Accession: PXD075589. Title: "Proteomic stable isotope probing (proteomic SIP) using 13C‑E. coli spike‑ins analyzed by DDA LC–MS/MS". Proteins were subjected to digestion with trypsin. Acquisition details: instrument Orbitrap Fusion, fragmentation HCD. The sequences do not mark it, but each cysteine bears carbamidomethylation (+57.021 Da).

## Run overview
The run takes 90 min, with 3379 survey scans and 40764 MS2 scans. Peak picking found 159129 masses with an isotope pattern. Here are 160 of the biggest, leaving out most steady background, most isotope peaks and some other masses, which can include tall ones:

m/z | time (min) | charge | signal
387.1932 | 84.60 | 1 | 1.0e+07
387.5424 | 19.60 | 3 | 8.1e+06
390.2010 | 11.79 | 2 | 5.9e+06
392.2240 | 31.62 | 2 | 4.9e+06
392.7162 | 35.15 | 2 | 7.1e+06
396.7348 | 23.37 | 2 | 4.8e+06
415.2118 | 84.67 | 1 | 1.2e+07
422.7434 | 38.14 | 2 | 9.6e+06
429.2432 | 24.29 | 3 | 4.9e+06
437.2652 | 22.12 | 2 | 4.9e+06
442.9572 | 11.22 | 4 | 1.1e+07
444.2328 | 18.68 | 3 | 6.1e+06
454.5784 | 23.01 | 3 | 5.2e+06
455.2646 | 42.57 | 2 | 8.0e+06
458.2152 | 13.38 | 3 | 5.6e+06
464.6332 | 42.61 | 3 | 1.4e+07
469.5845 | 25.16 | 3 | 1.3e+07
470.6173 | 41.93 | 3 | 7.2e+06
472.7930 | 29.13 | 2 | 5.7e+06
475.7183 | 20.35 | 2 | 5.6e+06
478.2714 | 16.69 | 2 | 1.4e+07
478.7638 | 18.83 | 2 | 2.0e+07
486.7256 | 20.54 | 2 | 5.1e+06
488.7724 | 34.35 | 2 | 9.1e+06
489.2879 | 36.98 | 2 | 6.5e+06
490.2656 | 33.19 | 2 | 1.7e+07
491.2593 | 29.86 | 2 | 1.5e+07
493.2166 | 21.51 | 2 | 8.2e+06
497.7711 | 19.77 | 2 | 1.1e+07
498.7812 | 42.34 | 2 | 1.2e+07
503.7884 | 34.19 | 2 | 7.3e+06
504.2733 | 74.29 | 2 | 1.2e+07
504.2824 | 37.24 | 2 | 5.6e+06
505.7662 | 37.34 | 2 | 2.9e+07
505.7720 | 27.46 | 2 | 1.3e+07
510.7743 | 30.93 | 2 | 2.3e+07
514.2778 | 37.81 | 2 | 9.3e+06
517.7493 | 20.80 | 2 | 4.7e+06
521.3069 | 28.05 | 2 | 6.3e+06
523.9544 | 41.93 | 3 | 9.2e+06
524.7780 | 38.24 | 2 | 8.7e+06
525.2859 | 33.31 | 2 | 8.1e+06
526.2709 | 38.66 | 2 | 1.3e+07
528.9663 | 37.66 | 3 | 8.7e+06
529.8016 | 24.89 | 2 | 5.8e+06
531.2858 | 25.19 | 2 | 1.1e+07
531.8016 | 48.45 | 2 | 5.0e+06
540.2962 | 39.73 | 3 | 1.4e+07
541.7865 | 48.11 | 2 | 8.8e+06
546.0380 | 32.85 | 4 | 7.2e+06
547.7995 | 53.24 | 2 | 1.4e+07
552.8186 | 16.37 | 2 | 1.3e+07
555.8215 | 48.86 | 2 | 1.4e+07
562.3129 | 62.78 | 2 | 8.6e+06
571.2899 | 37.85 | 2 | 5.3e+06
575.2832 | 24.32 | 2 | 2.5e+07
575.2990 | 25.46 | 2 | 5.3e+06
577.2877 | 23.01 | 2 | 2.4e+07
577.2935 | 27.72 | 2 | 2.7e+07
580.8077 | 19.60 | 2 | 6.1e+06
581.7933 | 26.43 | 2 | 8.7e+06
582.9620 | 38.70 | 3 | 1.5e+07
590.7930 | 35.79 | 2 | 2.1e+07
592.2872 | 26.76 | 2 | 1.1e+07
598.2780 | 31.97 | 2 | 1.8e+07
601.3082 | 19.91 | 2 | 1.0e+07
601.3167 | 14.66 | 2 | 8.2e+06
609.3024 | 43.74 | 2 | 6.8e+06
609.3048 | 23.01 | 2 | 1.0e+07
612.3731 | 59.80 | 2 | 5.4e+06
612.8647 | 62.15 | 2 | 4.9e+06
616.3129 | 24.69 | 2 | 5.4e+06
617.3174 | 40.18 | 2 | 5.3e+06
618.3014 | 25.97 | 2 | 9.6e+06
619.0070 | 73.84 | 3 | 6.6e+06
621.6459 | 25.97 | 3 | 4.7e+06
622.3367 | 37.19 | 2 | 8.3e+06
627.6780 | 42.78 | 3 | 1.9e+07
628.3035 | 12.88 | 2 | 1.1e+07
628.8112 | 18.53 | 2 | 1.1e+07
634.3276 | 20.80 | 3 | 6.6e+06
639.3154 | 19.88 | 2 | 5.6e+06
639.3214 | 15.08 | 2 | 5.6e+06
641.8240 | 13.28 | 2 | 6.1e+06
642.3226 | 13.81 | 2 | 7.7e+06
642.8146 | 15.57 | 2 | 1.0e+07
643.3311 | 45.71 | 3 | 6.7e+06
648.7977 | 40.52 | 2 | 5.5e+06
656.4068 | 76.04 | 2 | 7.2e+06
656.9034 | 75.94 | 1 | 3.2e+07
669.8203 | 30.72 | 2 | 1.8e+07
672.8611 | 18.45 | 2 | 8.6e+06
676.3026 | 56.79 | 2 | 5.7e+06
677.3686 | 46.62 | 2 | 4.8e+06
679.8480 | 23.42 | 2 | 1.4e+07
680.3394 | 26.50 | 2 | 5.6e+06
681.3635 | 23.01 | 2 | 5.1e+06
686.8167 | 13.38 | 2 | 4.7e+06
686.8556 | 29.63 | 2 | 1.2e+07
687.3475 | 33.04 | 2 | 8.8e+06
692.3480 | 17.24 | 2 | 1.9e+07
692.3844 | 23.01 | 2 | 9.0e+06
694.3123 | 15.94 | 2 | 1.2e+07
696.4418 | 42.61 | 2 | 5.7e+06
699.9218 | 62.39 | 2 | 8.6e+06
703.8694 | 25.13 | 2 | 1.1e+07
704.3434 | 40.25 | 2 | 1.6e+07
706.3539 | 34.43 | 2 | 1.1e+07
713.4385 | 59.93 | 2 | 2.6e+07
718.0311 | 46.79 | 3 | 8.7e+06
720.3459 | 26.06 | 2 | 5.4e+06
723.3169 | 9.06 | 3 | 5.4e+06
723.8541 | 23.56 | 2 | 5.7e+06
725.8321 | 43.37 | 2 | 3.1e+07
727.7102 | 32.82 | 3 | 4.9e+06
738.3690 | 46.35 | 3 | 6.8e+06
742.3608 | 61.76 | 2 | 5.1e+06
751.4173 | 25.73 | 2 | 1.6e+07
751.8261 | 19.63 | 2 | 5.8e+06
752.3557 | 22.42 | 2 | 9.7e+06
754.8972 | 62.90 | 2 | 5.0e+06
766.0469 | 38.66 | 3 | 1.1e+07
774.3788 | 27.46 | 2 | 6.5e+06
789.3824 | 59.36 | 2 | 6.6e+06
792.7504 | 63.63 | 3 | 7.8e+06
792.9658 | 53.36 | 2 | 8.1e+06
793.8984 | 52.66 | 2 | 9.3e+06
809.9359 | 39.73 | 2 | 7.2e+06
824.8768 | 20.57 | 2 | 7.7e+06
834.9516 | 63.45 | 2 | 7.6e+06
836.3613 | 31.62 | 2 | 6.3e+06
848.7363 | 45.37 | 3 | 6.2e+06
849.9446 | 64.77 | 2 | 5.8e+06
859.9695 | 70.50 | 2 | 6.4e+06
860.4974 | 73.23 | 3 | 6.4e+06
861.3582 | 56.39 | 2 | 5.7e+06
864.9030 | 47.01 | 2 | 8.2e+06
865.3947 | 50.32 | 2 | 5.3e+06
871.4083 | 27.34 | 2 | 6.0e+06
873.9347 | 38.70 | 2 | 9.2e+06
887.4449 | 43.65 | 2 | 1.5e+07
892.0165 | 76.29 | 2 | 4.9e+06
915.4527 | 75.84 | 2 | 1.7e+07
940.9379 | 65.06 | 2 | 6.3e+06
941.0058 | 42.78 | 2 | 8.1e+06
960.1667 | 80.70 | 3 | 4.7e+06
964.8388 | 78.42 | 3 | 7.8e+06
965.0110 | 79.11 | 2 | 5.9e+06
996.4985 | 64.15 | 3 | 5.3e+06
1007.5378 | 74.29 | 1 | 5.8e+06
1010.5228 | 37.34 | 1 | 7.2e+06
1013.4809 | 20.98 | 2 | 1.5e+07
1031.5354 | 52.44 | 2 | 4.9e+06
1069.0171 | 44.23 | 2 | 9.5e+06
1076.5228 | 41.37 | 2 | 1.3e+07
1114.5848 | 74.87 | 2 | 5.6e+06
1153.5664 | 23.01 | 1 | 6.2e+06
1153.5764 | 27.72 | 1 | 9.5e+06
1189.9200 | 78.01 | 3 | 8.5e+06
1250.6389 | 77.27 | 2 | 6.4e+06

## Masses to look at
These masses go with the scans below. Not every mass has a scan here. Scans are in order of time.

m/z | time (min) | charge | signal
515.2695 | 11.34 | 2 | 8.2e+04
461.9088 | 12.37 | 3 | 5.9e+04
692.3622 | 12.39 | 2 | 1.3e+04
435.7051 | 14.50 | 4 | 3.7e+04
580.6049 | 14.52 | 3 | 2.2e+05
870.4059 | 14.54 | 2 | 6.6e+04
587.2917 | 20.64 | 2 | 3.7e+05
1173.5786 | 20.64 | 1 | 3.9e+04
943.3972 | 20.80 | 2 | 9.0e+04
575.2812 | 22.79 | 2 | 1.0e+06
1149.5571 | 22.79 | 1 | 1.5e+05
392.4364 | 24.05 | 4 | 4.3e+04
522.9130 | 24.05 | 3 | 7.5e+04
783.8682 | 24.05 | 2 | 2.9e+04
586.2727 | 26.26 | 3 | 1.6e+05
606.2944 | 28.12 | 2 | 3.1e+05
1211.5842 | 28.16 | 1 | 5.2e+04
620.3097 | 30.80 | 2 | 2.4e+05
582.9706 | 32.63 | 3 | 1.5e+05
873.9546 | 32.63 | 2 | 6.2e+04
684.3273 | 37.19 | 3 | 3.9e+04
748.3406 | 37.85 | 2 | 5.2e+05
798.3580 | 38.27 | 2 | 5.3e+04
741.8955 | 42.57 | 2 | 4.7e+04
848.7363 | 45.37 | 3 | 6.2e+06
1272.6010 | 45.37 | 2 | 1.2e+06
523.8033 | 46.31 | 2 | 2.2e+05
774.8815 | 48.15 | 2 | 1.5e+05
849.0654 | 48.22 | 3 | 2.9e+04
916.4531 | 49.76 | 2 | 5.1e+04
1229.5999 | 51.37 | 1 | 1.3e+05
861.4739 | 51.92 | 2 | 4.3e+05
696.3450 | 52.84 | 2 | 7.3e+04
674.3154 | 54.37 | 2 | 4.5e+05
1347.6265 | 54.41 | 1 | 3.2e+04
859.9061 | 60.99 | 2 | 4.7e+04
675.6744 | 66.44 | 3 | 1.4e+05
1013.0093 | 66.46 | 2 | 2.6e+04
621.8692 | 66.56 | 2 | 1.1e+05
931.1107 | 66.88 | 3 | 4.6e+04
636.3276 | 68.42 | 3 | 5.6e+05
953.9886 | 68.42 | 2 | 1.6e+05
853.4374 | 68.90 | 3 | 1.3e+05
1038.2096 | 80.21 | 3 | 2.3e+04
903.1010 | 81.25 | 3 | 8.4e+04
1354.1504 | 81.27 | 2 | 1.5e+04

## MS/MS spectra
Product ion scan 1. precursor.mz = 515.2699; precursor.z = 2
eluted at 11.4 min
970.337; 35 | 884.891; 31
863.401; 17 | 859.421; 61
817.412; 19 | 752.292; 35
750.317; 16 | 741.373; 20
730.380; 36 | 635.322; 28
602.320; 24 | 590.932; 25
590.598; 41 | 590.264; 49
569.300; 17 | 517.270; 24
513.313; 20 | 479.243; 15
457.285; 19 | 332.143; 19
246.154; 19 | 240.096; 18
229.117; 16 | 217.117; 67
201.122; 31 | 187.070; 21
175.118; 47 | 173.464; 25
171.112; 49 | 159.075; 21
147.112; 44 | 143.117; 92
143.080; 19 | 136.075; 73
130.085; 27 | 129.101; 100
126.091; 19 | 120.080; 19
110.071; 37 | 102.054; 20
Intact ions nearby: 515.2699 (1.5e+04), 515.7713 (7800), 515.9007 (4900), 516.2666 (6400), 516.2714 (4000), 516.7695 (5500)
Candidate: AVEQENLAR [99%]
Interpreted peaks:
mz,ion
102.054,imm E
143.117,a2
171.112,b2
175.118,y1
246.154,y2
602.320,y5
730.380,y6
859.421,y7

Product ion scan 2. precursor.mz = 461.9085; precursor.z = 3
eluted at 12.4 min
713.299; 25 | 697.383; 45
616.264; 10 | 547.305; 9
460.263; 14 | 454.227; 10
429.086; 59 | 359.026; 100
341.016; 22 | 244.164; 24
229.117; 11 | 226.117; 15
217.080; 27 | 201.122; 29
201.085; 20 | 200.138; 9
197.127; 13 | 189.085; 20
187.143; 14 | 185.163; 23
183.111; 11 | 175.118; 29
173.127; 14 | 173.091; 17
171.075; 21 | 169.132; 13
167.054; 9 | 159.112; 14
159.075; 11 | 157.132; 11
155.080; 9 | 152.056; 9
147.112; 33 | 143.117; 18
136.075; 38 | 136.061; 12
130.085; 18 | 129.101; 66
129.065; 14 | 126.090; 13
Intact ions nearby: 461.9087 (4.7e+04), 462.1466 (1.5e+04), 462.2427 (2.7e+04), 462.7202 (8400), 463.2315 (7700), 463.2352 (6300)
Candidate: TDLDNKPIENPK [90%]
Interpreted peaks:
mz,ion
129.101,y1-H2O
130.085,y1-NH3
147.112,y1
189.085,a2
217.080,b2
244.164,y2
697.383,y6

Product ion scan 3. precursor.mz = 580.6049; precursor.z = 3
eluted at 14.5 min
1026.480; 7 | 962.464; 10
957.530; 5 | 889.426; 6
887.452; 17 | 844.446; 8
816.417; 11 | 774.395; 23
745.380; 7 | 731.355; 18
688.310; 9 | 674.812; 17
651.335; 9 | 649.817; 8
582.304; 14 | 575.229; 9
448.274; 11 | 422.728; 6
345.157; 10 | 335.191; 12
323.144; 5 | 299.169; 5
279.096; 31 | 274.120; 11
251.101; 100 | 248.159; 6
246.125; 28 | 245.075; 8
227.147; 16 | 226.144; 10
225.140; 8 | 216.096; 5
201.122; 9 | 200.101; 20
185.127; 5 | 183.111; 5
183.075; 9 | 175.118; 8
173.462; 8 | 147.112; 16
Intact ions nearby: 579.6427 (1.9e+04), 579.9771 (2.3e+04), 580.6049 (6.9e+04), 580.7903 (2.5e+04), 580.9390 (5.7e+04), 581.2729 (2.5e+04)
Candidate: DYIANHHDPNDISTK [99%]
Interpreted peaks:
mz,ion
147.112,y1
183.111,int IS-H2O
185.127,int IA
201.122,int IS
248.159,y2
251.101,a2
279.096,b2
299.169,int IAN
323.144,int ANH
335.191,y3
448.274,y4
674.812,y12^2
731.355,y13^2
774.395,y7
889.426,y8
1026.480,y9

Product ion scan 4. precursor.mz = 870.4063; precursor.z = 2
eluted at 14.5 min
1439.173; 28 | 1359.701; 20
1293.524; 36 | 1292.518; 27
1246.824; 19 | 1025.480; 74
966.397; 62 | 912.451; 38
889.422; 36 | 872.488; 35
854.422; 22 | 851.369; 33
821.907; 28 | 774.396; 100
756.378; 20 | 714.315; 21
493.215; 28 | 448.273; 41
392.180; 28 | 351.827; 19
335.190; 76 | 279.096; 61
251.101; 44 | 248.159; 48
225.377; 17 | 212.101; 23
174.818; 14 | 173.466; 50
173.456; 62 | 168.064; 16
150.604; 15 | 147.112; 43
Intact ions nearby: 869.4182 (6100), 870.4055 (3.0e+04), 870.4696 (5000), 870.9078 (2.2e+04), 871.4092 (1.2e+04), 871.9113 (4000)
Same neutral mass as scan 3, in a different charge state and at about the same time. The peaks in common include that scan's b2, y1, y2, y3, y4, y7 and y8.
Candidate: DYIANHHDPNDISTK [99%]
Interpreted peaks:
mz,ion
147.112,y1
212.101,int PN
248.159,y2
251.101,a2
279.096,b2
335.190,y3
392.180,b3
448.273,y4
714.315,b6
756.378,y7-H2O
774.396,y7
851.369,b7
889.422,y8
966.397,b8
1292.518,b11
1293.524,b11 13C

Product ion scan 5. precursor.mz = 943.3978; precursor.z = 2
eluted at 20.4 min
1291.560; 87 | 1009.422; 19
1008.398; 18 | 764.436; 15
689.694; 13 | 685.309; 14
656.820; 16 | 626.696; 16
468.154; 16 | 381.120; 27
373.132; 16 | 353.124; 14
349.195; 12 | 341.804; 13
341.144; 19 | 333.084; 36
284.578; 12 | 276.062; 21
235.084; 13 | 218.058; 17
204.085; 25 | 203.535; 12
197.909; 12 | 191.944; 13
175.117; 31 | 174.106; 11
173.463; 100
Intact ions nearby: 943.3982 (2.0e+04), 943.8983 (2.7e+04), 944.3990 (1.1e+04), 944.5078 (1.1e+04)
Candidate: no confident match

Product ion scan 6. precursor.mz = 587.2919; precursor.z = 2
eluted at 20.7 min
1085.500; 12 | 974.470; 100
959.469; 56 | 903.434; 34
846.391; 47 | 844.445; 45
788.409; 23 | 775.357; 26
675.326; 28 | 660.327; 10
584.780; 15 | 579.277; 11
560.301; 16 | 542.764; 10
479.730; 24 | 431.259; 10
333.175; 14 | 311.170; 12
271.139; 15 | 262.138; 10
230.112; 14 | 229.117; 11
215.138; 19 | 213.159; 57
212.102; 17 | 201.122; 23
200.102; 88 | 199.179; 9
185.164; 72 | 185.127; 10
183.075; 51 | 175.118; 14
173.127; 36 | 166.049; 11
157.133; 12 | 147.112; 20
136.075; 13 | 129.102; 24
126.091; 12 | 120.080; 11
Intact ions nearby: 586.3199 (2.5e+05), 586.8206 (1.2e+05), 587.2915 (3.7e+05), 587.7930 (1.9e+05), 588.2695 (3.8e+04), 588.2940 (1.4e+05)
Candidate: AQADIDNLADK [99%]
Interpreted peaks:
mz,ion
129.102,y1-H2O
147.112,y1
157.133,int LA-CO
183.075,b2-NH3
185.127,int LA
200.102,b2
201.122,int DI-CO
229.117,int DI
262.138,y2
271.139,b3
333.175,y3
542.764,y10-H2O^2
560.301,y5
675.326,y6
788.409,y7
903.434,y8
974.470,y9
1085.500,y10-NH3

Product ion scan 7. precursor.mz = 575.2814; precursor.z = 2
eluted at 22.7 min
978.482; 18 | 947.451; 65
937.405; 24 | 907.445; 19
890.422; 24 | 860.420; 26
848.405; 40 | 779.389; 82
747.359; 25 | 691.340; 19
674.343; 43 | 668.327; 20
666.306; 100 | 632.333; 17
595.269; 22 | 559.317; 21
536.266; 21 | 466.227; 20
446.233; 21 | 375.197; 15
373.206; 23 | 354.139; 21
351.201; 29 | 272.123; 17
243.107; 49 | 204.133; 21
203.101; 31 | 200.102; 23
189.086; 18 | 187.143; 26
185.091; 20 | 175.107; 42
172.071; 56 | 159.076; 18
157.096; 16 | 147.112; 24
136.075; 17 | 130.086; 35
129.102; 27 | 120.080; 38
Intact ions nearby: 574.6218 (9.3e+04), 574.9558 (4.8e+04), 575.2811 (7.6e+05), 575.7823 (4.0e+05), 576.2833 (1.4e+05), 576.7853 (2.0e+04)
Candidate: TTSWDLANNK [99%]
Interpreted peaks:
mz,ion
129.102,y1-H2O
130.086,y1-NH3
147.112,y1
175.107,a2
185.091,b2-H2O
203.101,b2
272.123,b3-H2O
375.197,y3
446.233,y4
559.317,y5
674.343,y6
860.420,y7
947.451,y8

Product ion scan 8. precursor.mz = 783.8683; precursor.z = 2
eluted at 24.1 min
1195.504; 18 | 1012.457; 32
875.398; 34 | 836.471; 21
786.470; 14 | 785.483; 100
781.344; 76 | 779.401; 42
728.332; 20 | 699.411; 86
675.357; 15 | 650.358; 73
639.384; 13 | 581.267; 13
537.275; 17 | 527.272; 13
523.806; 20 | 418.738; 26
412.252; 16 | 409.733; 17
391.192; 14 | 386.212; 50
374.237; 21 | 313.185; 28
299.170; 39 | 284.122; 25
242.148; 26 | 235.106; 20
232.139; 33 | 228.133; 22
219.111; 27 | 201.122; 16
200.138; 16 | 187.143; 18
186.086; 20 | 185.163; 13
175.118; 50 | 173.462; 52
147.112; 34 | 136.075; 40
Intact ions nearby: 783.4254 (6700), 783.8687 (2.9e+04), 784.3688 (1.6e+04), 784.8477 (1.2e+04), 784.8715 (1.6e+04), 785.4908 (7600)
Candidate: FAAQHHFFGYEGR [99%]
Interpreted peaks:
mz,ion
136.075,imm Y
175.118,y1
219.111,b2
232.139,y2
581.267,y5
728.332,y6
875.398,y7
1012.457,y8

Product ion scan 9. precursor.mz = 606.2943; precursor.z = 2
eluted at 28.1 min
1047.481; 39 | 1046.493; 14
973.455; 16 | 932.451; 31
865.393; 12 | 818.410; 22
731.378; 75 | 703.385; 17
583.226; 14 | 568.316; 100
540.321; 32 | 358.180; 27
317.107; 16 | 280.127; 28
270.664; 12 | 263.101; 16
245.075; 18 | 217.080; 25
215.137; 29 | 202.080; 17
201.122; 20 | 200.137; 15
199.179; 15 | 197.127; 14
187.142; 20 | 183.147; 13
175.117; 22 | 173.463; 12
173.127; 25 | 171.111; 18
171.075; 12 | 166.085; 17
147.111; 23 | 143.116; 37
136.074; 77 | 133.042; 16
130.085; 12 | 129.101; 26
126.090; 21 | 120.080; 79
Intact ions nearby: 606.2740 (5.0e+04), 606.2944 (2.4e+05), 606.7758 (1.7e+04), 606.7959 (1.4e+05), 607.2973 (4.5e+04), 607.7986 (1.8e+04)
Candidate: SRNPIYSNNF [99%]
Interpreted peaks:
mz,ion
120.080,imm F
136.074,imm Y
166.085,y1
202.080,int SN
263.101,y2-NH3
280.127,y2
358.180,b3
540.321,a5
568.316,b5
703.385,a6
731.378,b6
818.410,b7
932.451,b8
1046.493,b9

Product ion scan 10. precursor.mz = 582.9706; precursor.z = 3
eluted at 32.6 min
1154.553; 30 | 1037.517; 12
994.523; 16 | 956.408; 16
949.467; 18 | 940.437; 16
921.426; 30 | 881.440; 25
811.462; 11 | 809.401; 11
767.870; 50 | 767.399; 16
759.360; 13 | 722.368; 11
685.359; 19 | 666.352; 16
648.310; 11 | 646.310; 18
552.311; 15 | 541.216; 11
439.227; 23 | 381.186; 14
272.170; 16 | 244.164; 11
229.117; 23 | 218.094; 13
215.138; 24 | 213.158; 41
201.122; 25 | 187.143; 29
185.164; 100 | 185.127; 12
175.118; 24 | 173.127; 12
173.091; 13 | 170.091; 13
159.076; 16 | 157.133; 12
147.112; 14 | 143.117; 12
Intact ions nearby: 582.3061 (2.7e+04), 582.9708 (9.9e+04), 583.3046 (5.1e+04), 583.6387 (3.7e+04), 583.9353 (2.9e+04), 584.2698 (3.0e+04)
Candidate: VLTAAHCINTNLTYR [99%]
Interpreted peaks:
mz,ion
173.091,int TA
175.118,y1
185.164,a2
187.143,int LT-CO
213.158,b2
215.138,int LT
381.186,int TAAH
439.227,y3
552.311,y4
646.310,y10^2
666.352,y5
759.360,y13-NH3^2
767.399,y6
767.870,y13^2
881.440,y7
994.523,y8
1154.553,y9

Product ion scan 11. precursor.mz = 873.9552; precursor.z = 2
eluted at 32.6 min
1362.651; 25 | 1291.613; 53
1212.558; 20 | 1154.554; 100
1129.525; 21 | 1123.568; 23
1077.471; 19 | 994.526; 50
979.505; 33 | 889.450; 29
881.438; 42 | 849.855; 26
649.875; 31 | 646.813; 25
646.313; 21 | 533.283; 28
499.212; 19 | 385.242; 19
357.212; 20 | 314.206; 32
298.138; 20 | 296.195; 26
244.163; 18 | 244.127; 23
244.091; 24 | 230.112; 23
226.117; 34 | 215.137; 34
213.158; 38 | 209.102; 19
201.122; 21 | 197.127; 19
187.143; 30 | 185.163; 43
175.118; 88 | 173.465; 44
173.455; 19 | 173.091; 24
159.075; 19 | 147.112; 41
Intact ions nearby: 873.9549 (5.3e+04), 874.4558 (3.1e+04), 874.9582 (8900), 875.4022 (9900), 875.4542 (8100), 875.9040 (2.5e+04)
The same neutral mass as scan 10, at another charge and at about the same time. The peaks in common include scan 10's b2, y1, y7, y8, y9 and y10^2.
Candidate: VLTAAHCINTNLTYR [99%]
Interpreted peaks:
mz,ion
173.091,int TA
175.118,y1
185.163,a2
187.143,int LT-CO
197.127,int LT-H2O
209.102,int AH
213.158,b2
215.137,int LT
226.117,int TAA-H2O
244.127,int TAA
296.195,b3-H2O
314.206,b3
357.212,int LTAA
385.242,b4
646.313,y10^2
646.813,y10^2 13C
881.438,y7
994.526,y8
1154.554,y9
1291.613,y10
1362.651,y11

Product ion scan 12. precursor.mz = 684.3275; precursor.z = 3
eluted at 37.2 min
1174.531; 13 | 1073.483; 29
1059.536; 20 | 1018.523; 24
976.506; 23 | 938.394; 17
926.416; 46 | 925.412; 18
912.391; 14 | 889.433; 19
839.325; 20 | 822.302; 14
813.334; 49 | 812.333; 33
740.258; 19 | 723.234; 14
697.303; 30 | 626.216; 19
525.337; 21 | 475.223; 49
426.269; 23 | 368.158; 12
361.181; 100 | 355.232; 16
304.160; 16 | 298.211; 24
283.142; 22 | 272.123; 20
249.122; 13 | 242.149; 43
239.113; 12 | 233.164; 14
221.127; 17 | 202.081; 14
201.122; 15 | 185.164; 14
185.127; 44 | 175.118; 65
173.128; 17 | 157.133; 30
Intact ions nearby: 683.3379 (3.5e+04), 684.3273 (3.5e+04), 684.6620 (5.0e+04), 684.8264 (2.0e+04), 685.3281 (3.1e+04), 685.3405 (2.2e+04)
Candidate: HPNYNANTYNNDIM(+15.99)LIK [60%]
Interpreted peaks:
mz,ion
697.303,b6
912.391,b8
976.506,y8

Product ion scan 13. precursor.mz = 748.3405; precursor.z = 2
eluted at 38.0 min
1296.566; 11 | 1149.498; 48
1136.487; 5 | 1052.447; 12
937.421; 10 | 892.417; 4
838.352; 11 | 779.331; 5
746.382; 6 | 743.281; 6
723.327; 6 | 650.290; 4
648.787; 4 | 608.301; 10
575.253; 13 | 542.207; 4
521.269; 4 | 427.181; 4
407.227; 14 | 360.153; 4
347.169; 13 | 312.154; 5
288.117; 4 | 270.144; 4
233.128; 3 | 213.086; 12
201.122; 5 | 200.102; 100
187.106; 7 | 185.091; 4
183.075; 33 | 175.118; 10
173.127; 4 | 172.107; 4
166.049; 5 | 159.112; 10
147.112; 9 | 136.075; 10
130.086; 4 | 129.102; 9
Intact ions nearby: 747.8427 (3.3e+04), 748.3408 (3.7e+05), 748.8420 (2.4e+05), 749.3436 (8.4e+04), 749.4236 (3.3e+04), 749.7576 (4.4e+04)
Candidate: SVTADELECVTDR isolated at M+1 [85%]
Interpreted peaks:
mz,ion
159.112,a2
175.118,y1
187.106,b2
270.144,b3-H2O
650.290,y5
779.331,y6
892.417,y7
1136.487,y9

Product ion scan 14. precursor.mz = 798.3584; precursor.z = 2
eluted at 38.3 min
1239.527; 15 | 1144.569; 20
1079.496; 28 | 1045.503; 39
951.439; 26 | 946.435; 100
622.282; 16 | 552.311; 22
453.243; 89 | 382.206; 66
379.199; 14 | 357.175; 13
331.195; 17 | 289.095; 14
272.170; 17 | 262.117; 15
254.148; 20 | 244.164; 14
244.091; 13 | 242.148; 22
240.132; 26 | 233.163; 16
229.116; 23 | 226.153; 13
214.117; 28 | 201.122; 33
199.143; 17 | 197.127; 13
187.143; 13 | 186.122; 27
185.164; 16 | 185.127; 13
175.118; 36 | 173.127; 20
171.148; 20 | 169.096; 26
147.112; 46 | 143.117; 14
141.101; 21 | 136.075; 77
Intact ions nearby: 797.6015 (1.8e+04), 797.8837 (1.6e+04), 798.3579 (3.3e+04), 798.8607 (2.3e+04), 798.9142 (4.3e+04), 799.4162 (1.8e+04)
Candidate: GALDCGASEINETMK [99%]
Interpreted peaks:
mz,ion
147.112,y1
242.148,b3
357.175,b4
379.199,y3
622.282,y5
951.439,y8
1079.496,y10
1239.527,y11

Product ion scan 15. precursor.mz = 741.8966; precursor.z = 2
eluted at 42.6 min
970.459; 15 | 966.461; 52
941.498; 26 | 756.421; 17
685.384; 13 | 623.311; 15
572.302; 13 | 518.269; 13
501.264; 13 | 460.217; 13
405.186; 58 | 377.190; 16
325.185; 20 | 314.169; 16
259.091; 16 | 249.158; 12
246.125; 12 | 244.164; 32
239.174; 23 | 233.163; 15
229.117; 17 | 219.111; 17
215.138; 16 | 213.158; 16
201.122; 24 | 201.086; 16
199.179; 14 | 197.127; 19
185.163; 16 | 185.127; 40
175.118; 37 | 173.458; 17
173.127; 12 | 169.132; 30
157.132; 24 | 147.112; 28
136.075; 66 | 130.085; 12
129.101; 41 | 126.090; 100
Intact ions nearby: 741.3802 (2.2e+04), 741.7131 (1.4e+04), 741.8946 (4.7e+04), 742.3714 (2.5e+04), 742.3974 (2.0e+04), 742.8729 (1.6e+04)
Candidate: LAEEVNAALAGAEPK [99%]
Interpreted peaks:
mz,ion
129.101,y1-H2O
130.085,y1-NH3
147.112,y1
157.132,a2
185.127,b2
244.164,y2
314.169,b3
501.264,y5
572.302,y6
685.384,y7
756.421,y8
941.498,y10

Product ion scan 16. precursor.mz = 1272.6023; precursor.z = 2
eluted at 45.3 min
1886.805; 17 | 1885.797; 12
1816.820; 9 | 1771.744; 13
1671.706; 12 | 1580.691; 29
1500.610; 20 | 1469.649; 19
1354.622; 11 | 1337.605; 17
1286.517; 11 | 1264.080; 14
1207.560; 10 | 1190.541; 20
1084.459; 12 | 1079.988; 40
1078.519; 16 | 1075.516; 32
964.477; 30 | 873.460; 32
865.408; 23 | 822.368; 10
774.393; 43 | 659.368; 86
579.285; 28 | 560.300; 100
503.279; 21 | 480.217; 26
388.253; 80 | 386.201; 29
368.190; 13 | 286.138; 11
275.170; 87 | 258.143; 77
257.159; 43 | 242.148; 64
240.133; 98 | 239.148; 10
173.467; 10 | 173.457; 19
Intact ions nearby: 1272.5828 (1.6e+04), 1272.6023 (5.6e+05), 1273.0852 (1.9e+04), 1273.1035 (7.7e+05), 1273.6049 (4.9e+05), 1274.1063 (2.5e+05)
Candidate: GSLQPGTSHVNEFDSDVDVGDLQK [99%]
Interpreted peaks:
mz,ion
240.133,b3-H2O
242.148,int LQ
257.159,y2-H2O
258.143,b3
275.170,y2
286.138,int GDL
368.190,b4-H2O
386.201,b4
388.253,y3
480.217,int HVNE
503.279,y4
560.300,y5
579.285,int PGTSHV
659.368,y6
774.393,y7
865.408,b9
873.460,y8
964.477,b10
1075.516,y10
1078.519,b11
1079.988,y20^2
1190.541,y11
1207.560,b12
1264.080,p-NH3^2
1337.605,y12
1354.622,b13
1469.649,b14
1580.691,y14
1671.706,b16
1816.820,y16
1885.797,b18
1886.805,b18 13C

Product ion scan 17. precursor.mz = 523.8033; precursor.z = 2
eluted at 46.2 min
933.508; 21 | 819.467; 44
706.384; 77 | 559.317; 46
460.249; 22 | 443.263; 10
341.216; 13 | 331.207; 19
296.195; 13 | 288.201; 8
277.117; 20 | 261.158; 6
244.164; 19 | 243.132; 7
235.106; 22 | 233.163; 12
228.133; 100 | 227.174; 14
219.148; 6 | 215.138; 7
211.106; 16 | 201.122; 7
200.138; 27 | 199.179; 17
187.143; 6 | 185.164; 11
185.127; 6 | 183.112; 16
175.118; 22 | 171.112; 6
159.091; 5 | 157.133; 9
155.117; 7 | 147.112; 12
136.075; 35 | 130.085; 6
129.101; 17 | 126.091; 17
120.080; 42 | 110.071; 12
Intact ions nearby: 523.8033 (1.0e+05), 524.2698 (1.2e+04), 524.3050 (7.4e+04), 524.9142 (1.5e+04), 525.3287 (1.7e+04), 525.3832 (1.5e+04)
Candidate: INIFVEGVR [98%]
Interpreted peaks:
mz,ion
120.080,imm F
175.118,y1
200.138,a2
211.106,b2-NH3
228.133,b2
233.163,int IF-CO
261.158,int IF
331.207,y3
341.216,b3
460.249,y4
559.317,y5
706.384,y6
819.467,y7
933.508,y8

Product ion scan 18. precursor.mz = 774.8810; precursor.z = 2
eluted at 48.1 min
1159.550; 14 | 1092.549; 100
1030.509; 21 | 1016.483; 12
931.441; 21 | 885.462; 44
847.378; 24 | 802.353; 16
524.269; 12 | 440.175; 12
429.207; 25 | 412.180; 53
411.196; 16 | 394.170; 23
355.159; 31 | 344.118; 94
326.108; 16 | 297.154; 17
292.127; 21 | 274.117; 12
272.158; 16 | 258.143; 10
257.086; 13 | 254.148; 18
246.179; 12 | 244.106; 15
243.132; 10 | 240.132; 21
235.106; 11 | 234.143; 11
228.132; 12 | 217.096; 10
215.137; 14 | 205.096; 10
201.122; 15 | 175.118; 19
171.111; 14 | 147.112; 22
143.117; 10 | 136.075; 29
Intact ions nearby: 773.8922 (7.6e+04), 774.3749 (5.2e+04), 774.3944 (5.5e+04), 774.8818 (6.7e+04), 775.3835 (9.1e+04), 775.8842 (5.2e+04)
Candidate: DGNGIPAADTLYDVK [90%]
Interpreted peaks:
mz,ion
136.075,imm Y
147.112,y1
240.132,int PAA
246.179,y2
326.108,b4-H2O
344.118,b4
355.159,int PAAD
440.175,b5-NH3
524.269,y4
1092.549,y10

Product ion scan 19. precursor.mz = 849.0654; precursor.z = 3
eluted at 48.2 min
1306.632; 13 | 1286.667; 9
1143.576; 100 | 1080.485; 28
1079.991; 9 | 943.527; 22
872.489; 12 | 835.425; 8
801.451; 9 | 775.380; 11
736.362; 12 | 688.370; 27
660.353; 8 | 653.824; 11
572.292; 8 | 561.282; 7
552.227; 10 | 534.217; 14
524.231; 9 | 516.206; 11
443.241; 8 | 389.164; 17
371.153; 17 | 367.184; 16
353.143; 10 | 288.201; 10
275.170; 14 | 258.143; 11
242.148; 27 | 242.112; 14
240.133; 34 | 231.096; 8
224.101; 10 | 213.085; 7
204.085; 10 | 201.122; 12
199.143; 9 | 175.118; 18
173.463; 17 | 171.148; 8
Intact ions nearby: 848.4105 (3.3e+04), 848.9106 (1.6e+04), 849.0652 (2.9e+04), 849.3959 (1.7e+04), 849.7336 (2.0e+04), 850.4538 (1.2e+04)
Candidate: GSLQPGTSHVNEFDSDVDVGDLQ(+0.98)K [35%]
Interpreted peaks:
mz,ion
240.133,b3-H2O
258.143,b3
561.282,y5
660.353,y6
775.380,y7
1080.485,y20^2

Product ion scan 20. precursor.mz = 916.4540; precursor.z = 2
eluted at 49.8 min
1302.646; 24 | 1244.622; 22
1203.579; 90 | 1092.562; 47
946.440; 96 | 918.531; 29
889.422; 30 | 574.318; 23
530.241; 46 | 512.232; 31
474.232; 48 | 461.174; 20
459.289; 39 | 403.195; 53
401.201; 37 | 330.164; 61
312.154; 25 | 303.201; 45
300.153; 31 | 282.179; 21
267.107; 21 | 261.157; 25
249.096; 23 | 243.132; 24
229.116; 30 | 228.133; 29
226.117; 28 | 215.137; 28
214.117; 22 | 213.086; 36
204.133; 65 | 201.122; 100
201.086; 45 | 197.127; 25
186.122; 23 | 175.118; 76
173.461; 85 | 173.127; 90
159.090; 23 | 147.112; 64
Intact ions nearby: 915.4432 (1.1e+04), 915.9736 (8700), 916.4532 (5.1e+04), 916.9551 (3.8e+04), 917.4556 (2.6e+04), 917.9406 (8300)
Candidate: SLEAEVGSIGGEEDGVVGK [99%]
Interpreted peaks:
mz,ion
147.112,y1
173.127,a2
186.122,y2-H2O
201.086,int EA
201.122,b2
204.133,y2
215.137,int LE-CO
228.133,int IGG
229.116,int EV
243.132,int LE
300.153,int AEV
303.201,y3
312.154,b3-H2O
330.164,b3
401.201,b4
459.289,y5
512.232,b5-H2O
530.241,b5
574.318,y6
889.422,y9
946.440,y10
1203.579,y13
1302.646,y14

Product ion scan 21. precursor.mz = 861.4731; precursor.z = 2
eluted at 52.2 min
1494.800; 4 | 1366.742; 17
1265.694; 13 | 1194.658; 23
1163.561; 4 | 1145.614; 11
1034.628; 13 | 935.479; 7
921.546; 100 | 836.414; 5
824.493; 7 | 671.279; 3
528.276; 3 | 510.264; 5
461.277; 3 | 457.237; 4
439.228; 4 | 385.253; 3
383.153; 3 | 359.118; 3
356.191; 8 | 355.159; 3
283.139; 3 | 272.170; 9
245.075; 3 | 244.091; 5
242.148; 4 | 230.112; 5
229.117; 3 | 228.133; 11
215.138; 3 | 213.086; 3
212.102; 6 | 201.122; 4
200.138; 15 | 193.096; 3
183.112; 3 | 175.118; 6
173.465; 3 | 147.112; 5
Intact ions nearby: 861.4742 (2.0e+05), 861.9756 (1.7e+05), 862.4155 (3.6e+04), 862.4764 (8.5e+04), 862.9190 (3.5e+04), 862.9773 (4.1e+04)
Candidate: NIQTACLPPAGTILPR [99%]
Interpreted peaks:
mz,ion
175.118,y1
200.138,a2
212.102,int QT-H2O
215.138,int TI
228.133,b2
230.112,int QT
242.148,int IQ
272.170,y2
356.191,b3
385.253,y3
439.228,b4-H2O
457.237,b4
461.277,y9^2
510.264,b5-H2O
528.276,b5
671.279,b6-NH3
824.493,y8
921.546,y9
1034.628,y10
1194.658,y11
1265.694,y12
1366.742,y13
1494.800,y14

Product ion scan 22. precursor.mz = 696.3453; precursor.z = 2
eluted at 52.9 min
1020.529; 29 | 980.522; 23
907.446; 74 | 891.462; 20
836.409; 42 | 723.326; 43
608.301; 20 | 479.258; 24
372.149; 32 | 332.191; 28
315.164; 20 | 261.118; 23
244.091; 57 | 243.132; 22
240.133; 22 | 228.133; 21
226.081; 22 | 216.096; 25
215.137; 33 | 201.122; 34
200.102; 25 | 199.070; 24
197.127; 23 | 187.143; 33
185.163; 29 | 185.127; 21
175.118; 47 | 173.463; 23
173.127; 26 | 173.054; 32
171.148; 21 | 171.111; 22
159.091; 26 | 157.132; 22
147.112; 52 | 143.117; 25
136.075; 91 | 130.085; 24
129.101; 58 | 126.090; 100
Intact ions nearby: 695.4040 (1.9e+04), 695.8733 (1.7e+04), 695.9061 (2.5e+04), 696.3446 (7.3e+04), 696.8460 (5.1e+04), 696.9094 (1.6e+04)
Candidate: N(+0.98)GAQLAIDEFNAK [98%]
Interpreted peaks:
mz,ion
129.101,y1-H2O
130.085,y1-NH3
147.112,y1
157.132,int LA-CO
173.054,b2
185.127,int LA
200.102,int AQ
201.122,y2-NH3
216.096,a3
226.081,b3-H2O
244.091,b3
315.164,y3-NH3
332.191,y3
372.149,b4
479.258,y4
608.301,y5
723.326,y6
836.409,y7
907.446,y8
1020.529,y9

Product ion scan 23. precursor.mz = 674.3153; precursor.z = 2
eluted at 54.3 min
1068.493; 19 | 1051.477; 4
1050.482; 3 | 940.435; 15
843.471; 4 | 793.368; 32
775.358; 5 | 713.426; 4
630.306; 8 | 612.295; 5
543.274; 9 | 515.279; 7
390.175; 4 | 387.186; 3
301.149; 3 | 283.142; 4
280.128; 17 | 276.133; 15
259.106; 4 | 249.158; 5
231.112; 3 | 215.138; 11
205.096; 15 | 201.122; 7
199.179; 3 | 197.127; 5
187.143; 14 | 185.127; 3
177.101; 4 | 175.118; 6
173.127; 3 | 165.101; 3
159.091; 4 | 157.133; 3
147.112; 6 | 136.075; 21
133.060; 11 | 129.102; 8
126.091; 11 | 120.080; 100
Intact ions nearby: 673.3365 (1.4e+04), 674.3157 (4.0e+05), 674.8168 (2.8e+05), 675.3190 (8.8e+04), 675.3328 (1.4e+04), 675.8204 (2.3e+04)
Candidate: KGDEISYFQFGG [99%]
Interpreted peaks:
mz,ion
120.080,imm F
133.060,y2
136.075,imm Y
173.127,int IS-CO
177.101,int FG-CO
201.122,int IS
205.096,int FG
276.133,int FQ
280.128,y3
283.142,b3-H2O
301.149,b3
390.175,y4-H2O
515.279,a5
543.274,b5
612.295,b6-H2O
630.306,b6
775.358,b7-H2O
793.368,b7
940.435,b8
1050.482,b9-H2O
1051.477,b9-NH3
1068.493,b9

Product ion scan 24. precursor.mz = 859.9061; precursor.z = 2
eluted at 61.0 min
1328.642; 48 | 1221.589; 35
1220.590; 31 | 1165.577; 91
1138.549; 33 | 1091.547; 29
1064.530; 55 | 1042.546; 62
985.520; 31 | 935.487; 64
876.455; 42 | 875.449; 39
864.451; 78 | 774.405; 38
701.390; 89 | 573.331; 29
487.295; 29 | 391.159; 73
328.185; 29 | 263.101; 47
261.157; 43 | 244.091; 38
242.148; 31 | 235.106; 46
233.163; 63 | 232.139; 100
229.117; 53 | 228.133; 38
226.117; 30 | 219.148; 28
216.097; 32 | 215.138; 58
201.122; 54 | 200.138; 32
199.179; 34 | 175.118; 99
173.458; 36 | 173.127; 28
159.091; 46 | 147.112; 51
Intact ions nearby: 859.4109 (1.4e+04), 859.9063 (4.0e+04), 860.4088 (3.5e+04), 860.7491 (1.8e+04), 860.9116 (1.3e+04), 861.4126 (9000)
Candidate: FDQYTEAYGALLDGR [99%]
Interpreted peaks:
mz,ion
175.118,y1
201.122,int LD-CO
216.097,int DQ-CO
229.117,int LD
232.139,y2
235.106,a2
242.148,int GAL
244.091,int DQ
263.101,b2
391.159,b3
573.331,y5
701.390,y7
864.451,y8
935.487,y9
1064.530,y10
1165.577,y11
1328.642,y12

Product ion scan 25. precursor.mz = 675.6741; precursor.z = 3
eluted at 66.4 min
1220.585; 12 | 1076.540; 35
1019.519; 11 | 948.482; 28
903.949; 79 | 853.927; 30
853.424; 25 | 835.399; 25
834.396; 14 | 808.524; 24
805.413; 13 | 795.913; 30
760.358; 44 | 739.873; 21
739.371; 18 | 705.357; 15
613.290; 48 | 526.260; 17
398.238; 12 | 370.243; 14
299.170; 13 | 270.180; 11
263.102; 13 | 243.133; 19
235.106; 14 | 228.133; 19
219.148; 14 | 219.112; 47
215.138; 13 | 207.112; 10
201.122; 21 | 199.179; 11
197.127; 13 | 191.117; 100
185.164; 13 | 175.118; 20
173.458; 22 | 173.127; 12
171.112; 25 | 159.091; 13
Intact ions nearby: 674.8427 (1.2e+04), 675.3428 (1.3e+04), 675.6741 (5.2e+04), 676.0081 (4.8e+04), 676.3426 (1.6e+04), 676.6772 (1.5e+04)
Candidate: AFTDLTRPYSIFSYSTR [99%]
Interpreted peaks:
mz,ion
173.127,int SI-CO
175.118,y1
191.117,a2
197.127,int LT-H2O
201.122,int SI
207.112,int FS-CO
215.138,int LT
219.112,b2
235.106,int FS
526.260,y4
613.290,y5
739.371,y12^2
739.873,y12^2 13C
760.358,y6
795.913,y13^2
805.413,b7
853.424,y14^2
853.927,y14^2 13C
903.949,y15^2
1220.585,y10

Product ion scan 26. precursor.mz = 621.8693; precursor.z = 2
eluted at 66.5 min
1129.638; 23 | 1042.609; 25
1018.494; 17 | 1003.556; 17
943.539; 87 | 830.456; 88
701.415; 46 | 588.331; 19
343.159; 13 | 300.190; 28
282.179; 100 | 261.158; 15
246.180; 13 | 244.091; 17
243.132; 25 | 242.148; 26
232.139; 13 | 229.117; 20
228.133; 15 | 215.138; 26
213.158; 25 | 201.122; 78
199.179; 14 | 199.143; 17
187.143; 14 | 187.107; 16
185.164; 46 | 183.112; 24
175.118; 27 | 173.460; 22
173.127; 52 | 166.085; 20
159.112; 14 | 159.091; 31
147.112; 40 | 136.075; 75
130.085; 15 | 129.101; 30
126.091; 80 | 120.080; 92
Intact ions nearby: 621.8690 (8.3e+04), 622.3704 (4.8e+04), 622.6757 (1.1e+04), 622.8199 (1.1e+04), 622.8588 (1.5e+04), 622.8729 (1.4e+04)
Candidate: LSVLELNDLVK [99%]
Interpreted peaks:
mz,ion
129.101,y1-H2O
130.085,y1-NH3
147.112,y1
159.112,int SV-CO
173.127,a2
183.112,b2-H2O
185.164,int VL-CO
187.107,int SV
201.122,b2
213.158,int VL
215.138,int LE-CO
228.133,int LN
229.117,int DL
243.132,int LE
246.180,y2
282.179,b3-H2O
300.190,b3
343.159,int LND
588.331,y5
701.415,y6
830.456,y7
943.539,y8
1042.609,y9
1129.638,y10

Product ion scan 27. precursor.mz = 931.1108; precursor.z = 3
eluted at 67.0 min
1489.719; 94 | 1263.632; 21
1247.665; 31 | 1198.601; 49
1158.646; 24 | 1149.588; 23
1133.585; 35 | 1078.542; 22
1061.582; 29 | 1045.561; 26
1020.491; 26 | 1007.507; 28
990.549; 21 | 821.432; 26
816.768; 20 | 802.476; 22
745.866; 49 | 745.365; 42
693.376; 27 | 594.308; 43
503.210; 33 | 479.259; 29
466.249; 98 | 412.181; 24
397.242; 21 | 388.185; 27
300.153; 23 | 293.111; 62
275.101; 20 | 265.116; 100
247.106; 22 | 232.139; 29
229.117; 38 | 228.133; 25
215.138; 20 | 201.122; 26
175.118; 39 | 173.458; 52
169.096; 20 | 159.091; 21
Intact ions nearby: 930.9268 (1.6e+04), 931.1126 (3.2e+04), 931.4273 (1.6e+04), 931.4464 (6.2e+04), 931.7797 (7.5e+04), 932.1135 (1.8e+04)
Candidate: EYLDAEGFTYLPEGQAWQVQPHGR [90%]
Interpreted peaks:
mz,ion
159.091,imm W
175.118,y1
201.122,int LD-CO
228.133,int QV
229.117,int LD
232.139,y2
265.116,a2
275.101,b2-H2O
293.111,b2
300.153,int LDA
388.185,b3-H2O
412.181,int FTY
466.249,y4
503.210,b4-H2O
594.308,y5
693.376,y6
745.365,y13^2
745.866,y13^2 13C
821.432,y7
1007.507,y8
1078.542,y9
1263.632,y11
1489.719,y13

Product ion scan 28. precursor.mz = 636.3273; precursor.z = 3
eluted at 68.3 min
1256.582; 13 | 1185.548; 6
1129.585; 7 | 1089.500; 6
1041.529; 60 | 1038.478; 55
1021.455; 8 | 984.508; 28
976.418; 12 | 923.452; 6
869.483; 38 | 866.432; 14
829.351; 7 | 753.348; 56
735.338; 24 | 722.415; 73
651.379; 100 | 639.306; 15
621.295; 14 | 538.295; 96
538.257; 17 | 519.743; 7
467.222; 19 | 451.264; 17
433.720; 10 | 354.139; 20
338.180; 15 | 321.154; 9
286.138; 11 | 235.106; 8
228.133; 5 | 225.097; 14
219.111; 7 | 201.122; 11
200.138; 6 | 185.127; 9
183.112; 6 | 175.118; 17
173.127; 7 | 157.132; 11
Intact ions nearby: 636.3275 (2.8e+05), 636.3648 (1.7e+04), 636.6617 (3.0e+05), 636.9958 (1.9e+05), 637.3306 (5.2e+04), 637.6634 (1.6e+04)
Candidate: SHEIATNLGDFAISLYR [99%]
Interpreted peaks:
mz,ion
157.132,int IA-CO
173.127,int IS-CO
175.118,y1
183.112,int IS-H2O
185.127,int IA
200.138,int NL-CO
201.122,int IS
219.111,int FA
225.097,b2
228.133,int NL
286.138,int LGD
321.154,y2-NH3
338.180,y2
354.139,b3
433.720,b8^2
451.264,y3
467.222,b4
519.743,b10^2
538.257,b5
538.295,y4
621.295,b6-H2O
639.306,b6
651.379,y5
722.415,y6
735.338,b7-H2O
753.348,b7
866.432,b8
869.483,y7
923.452,b9
984.508,y8
1021.455,b10-NH3
1038.478,b10
1041.529,y9
1185.548,b11
1256.582,b12

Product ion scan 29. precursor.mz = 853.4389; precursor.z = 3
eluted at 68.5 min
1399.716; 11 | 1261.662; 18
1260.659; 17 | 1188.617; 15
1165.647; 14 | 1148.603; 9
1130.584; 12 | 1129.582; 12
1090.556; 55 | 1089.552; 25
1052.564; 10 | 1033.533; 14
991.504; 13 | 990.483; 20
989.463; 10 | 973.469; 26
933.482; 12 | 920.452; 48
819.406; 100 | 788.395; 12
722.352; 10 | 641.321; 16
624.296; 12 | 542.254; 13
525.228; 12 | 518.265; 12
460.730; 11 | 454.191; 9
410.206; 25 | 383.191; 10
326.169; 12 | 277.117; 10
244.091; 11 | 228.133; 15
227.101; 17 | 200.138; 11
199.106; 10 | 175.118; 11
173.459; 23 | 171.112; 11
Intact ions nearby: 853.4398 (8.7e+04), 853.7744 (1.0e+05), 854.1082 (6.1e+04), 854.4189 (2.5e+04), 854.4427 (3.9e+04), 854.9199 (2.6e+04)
Candidate: VAADNAVFGQPEVGLGITPGFGGTQR [99%]
Interpreted peaks:
mz,ion
171.112,b2
175.118,y1
199.106,int TP
227.101,int PE
228.133,int GLG
326.169,int PEV
383.191,int PEVG
410.206,y8^2
454.191,b5-NH3
460.730,y9^2
518.265,y5
525.228,b6-NH3
542.254,b6
624.296,b7-NH3
641.321,b7
722.352,y7
788.395,b8
819.406,y8
920.452,y9
973.469,b10
1033.533,y10
1090.556,y11
1260.659,y13
1261.662,y13 13C

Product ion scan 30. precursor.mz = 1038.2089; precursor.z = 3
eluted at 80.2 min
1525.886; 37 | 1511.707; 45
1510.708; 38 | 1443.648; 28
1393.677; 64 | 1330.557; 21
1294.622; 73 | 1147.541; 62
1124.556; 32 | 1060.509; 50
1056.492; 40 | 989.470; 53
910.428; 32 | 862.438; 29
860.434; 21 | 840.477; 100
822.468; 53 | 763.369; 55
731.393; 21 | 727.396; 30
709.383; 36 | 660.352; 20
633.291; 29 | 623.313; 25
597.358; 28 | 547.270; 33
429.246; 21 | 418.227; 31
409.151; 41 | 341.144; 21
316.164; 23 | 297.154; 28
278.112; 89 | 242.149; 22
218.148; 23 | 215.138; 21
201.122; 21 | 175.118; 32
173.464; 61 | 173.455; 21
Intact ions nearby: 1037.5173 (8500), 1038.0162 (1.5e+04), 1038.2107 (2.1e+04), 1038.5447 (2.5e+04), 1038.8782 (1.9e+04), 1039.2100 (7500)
Candidate: AATPITTALPASPGAAAGTVVFSAEEAIEEAAK [90%]
Interpreted peaks:
mz,ion
201.122,y2-NH3
215.138,int IT
218.148,y2
297.154,int PGAA
418.227,y4
547.270,y5
597.358,int PITTAL
660.352,y6
709.383,b8-H2O
727.396,b8
731.393,y7
822.468,b9-H2O
840.477,b9
860.434,y8
989.470,y9
1060.509,y10
1147.541,y11
1393.677,y13

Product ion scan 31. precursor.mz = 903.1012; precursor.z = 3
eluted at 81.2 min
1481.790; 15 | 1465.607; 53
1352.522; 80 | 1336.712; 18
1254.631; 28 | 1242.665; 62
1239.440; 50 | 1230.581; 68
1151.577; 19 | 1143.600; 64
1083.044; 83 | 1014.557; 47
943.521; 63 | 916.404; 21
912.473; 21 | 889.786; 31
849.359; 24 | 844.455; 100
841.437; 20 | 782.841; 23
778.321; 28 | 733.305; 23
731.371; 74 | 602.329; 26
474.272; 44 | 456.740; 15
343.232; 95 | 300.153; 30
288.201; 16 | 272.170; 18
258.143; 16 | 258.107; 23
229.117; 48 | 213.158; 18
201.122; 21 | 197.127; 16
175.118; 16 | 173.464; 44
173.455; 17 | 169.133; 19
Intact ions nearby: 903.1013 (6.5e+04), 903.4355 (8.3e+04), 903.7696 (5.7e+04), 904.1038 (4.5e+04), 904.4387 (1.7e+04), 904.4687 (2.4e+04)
Candidate: AGEYEDLADCDLIVEAVLEQMPVK [99%]
Interpreted peaks:
mz,ion
169.133,int PV-CO
197.127,int PV
201.122,int DL-CO
213.158,int IV
229.117,int DL
258.107,b3
300.153,int DLA
343.232,y3
474.272,y4
602.329,y5
731.371,y6
778.321,b7
844.455,y7
849.359,b8
943.521,y8
1014.557,y9
1143.600,y10
1239.440,b11
1242.665,y11
1352.522,b12
1465.607,b13

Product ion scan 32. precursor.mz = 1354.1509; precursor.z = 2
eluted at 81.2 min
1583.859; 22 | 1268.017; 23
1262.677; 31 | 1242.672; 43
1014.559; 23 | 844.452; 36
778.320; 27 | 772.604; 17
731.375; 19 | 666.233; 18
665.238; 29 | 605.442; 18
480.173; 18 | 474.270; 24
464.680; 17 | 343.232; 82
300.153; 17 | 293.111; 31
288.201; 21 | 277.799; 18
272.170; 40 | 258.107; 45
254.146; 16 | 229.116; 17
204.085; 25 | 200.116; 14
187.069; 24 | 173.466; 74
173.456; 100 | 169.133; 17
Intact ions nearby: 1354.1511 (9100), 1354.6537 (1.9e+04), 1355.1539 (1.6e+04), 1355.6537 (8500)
Same neutral mass as scan 31, in a different charge state and at about the same time. Shared peaks include scan 31's b3, b7, y3, y4, y6, y7, y9 and y11.
Candidate: AGEYEDLADCDLIVEAVLEQMPVK [90%]
Interpreted peaks:
mz,ion
258.107,b3
300.153,int DLA
343.232,y3
474.270,y4
665.238,b6
731.375,y6
778.320,b7
844.452,y7
1014.559,y9
1242.672,y11
1583.859,y14

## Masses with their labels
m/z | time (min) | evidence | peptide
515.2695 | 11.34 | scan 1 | AVEQENLAR
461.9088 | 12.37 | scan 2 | TDLDNKPIENPK
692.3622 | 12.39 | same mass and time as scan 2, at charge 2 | TDLDNKPIENPK
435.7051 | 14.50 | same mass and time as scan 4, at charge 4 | DYIANHHDPNDISTK
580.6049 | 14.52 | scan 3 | DYIANHHDPNDISTK
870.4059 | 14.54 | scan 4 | DYIANHHDPNDISTK
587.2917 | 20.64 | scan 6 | AQADIDNLADK
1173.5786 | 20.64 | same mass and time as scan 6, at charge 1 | AQADIDNLADK
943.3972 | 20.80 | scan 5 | unknown
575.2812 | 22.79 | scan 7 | TTSWDLANNK
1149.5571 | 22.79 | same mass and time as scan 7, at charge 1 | TTSWDLANNK
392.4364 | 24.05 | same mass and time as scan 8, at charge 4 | FAAQHHFFGYEGR
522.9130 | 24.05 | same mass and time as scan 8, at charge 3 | FAAQHHFFGYEGR
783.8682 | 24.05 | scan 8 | FAAQHHFFGYEGR
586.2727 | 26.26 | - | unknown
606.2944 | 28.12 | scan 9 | SRNPIYSNNF
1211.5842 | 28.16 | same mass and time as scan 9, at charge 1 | SRNPIYSNNF
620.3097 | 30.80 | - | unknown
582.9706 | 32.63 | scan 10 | VLTAAHCINTNLTYR
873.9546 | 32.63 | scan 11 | VLTAAHCINTNLTYR
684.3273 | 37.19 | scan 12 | HPNYNANTYNNDIM(+15.99)LIK (uncertain)
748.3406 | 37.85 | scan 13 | SVTADELECVTDR isolated at M+1
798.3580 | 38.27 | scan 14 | GALDCGASEINETMK
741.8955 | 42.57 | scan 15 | LAEEVNAALAGAEPK
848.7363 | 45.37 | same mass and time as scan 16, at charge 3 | GSLQPGTSHVNEFDSDVDVGDLQK
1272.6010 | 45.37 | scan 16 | GSLQPGTSHVNEFDSDVDVGDLQK
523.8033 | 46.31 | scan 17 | INIFVEGVR
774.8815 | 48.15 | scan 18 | DGNGIPAADTLYDVK
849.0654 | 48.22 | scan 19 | GSLQPGTSHVNEFDSDVDVGDLQ(+0.98)K (only a guess)
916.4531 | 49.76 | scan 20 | SLEAEVGSIGGEEDGVVGK
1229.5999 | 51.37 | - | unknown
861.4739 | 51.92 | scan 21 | NIQTACLPPAGTILPR
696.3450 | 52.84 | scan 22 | N(+0.98)GAQLAIDEFNAK
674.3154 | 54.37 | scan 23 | KGDEISYFQFGG
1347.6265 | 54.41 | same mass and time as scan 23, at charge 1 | KGDEISYFQFGG
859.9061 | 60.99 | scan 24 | FDQYTEAYGALLDGR
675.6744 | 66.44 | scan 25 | AFTDLTRPYSIFSYSTR
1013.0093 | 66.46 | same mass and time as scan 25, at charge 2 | AFTDLTRPYSIFSYSTR
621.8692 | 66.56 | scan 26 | LSVLELNDLVK
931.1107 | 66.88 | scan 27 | EYLDAEGFTYLPEGQAWQVQPHGR
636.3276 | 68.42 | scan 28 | SHEIATNLGDFAISLYR
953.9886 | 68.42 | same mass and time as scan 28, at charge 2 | SHEIATNLGDFAISLYR
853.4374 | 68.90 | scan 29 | VAADNAVFGQPEVGLGITPGFGGTQR
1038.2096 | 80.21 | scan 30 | AATPITTALPASPGAAAGTVVFSAEEAIEEAAK
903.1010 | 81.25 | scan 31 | AGEYEDLADCDLIVEAVLEQMPVK
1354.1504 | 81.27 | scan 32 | AGEYEDLADCDLIVEAVLEQMPVK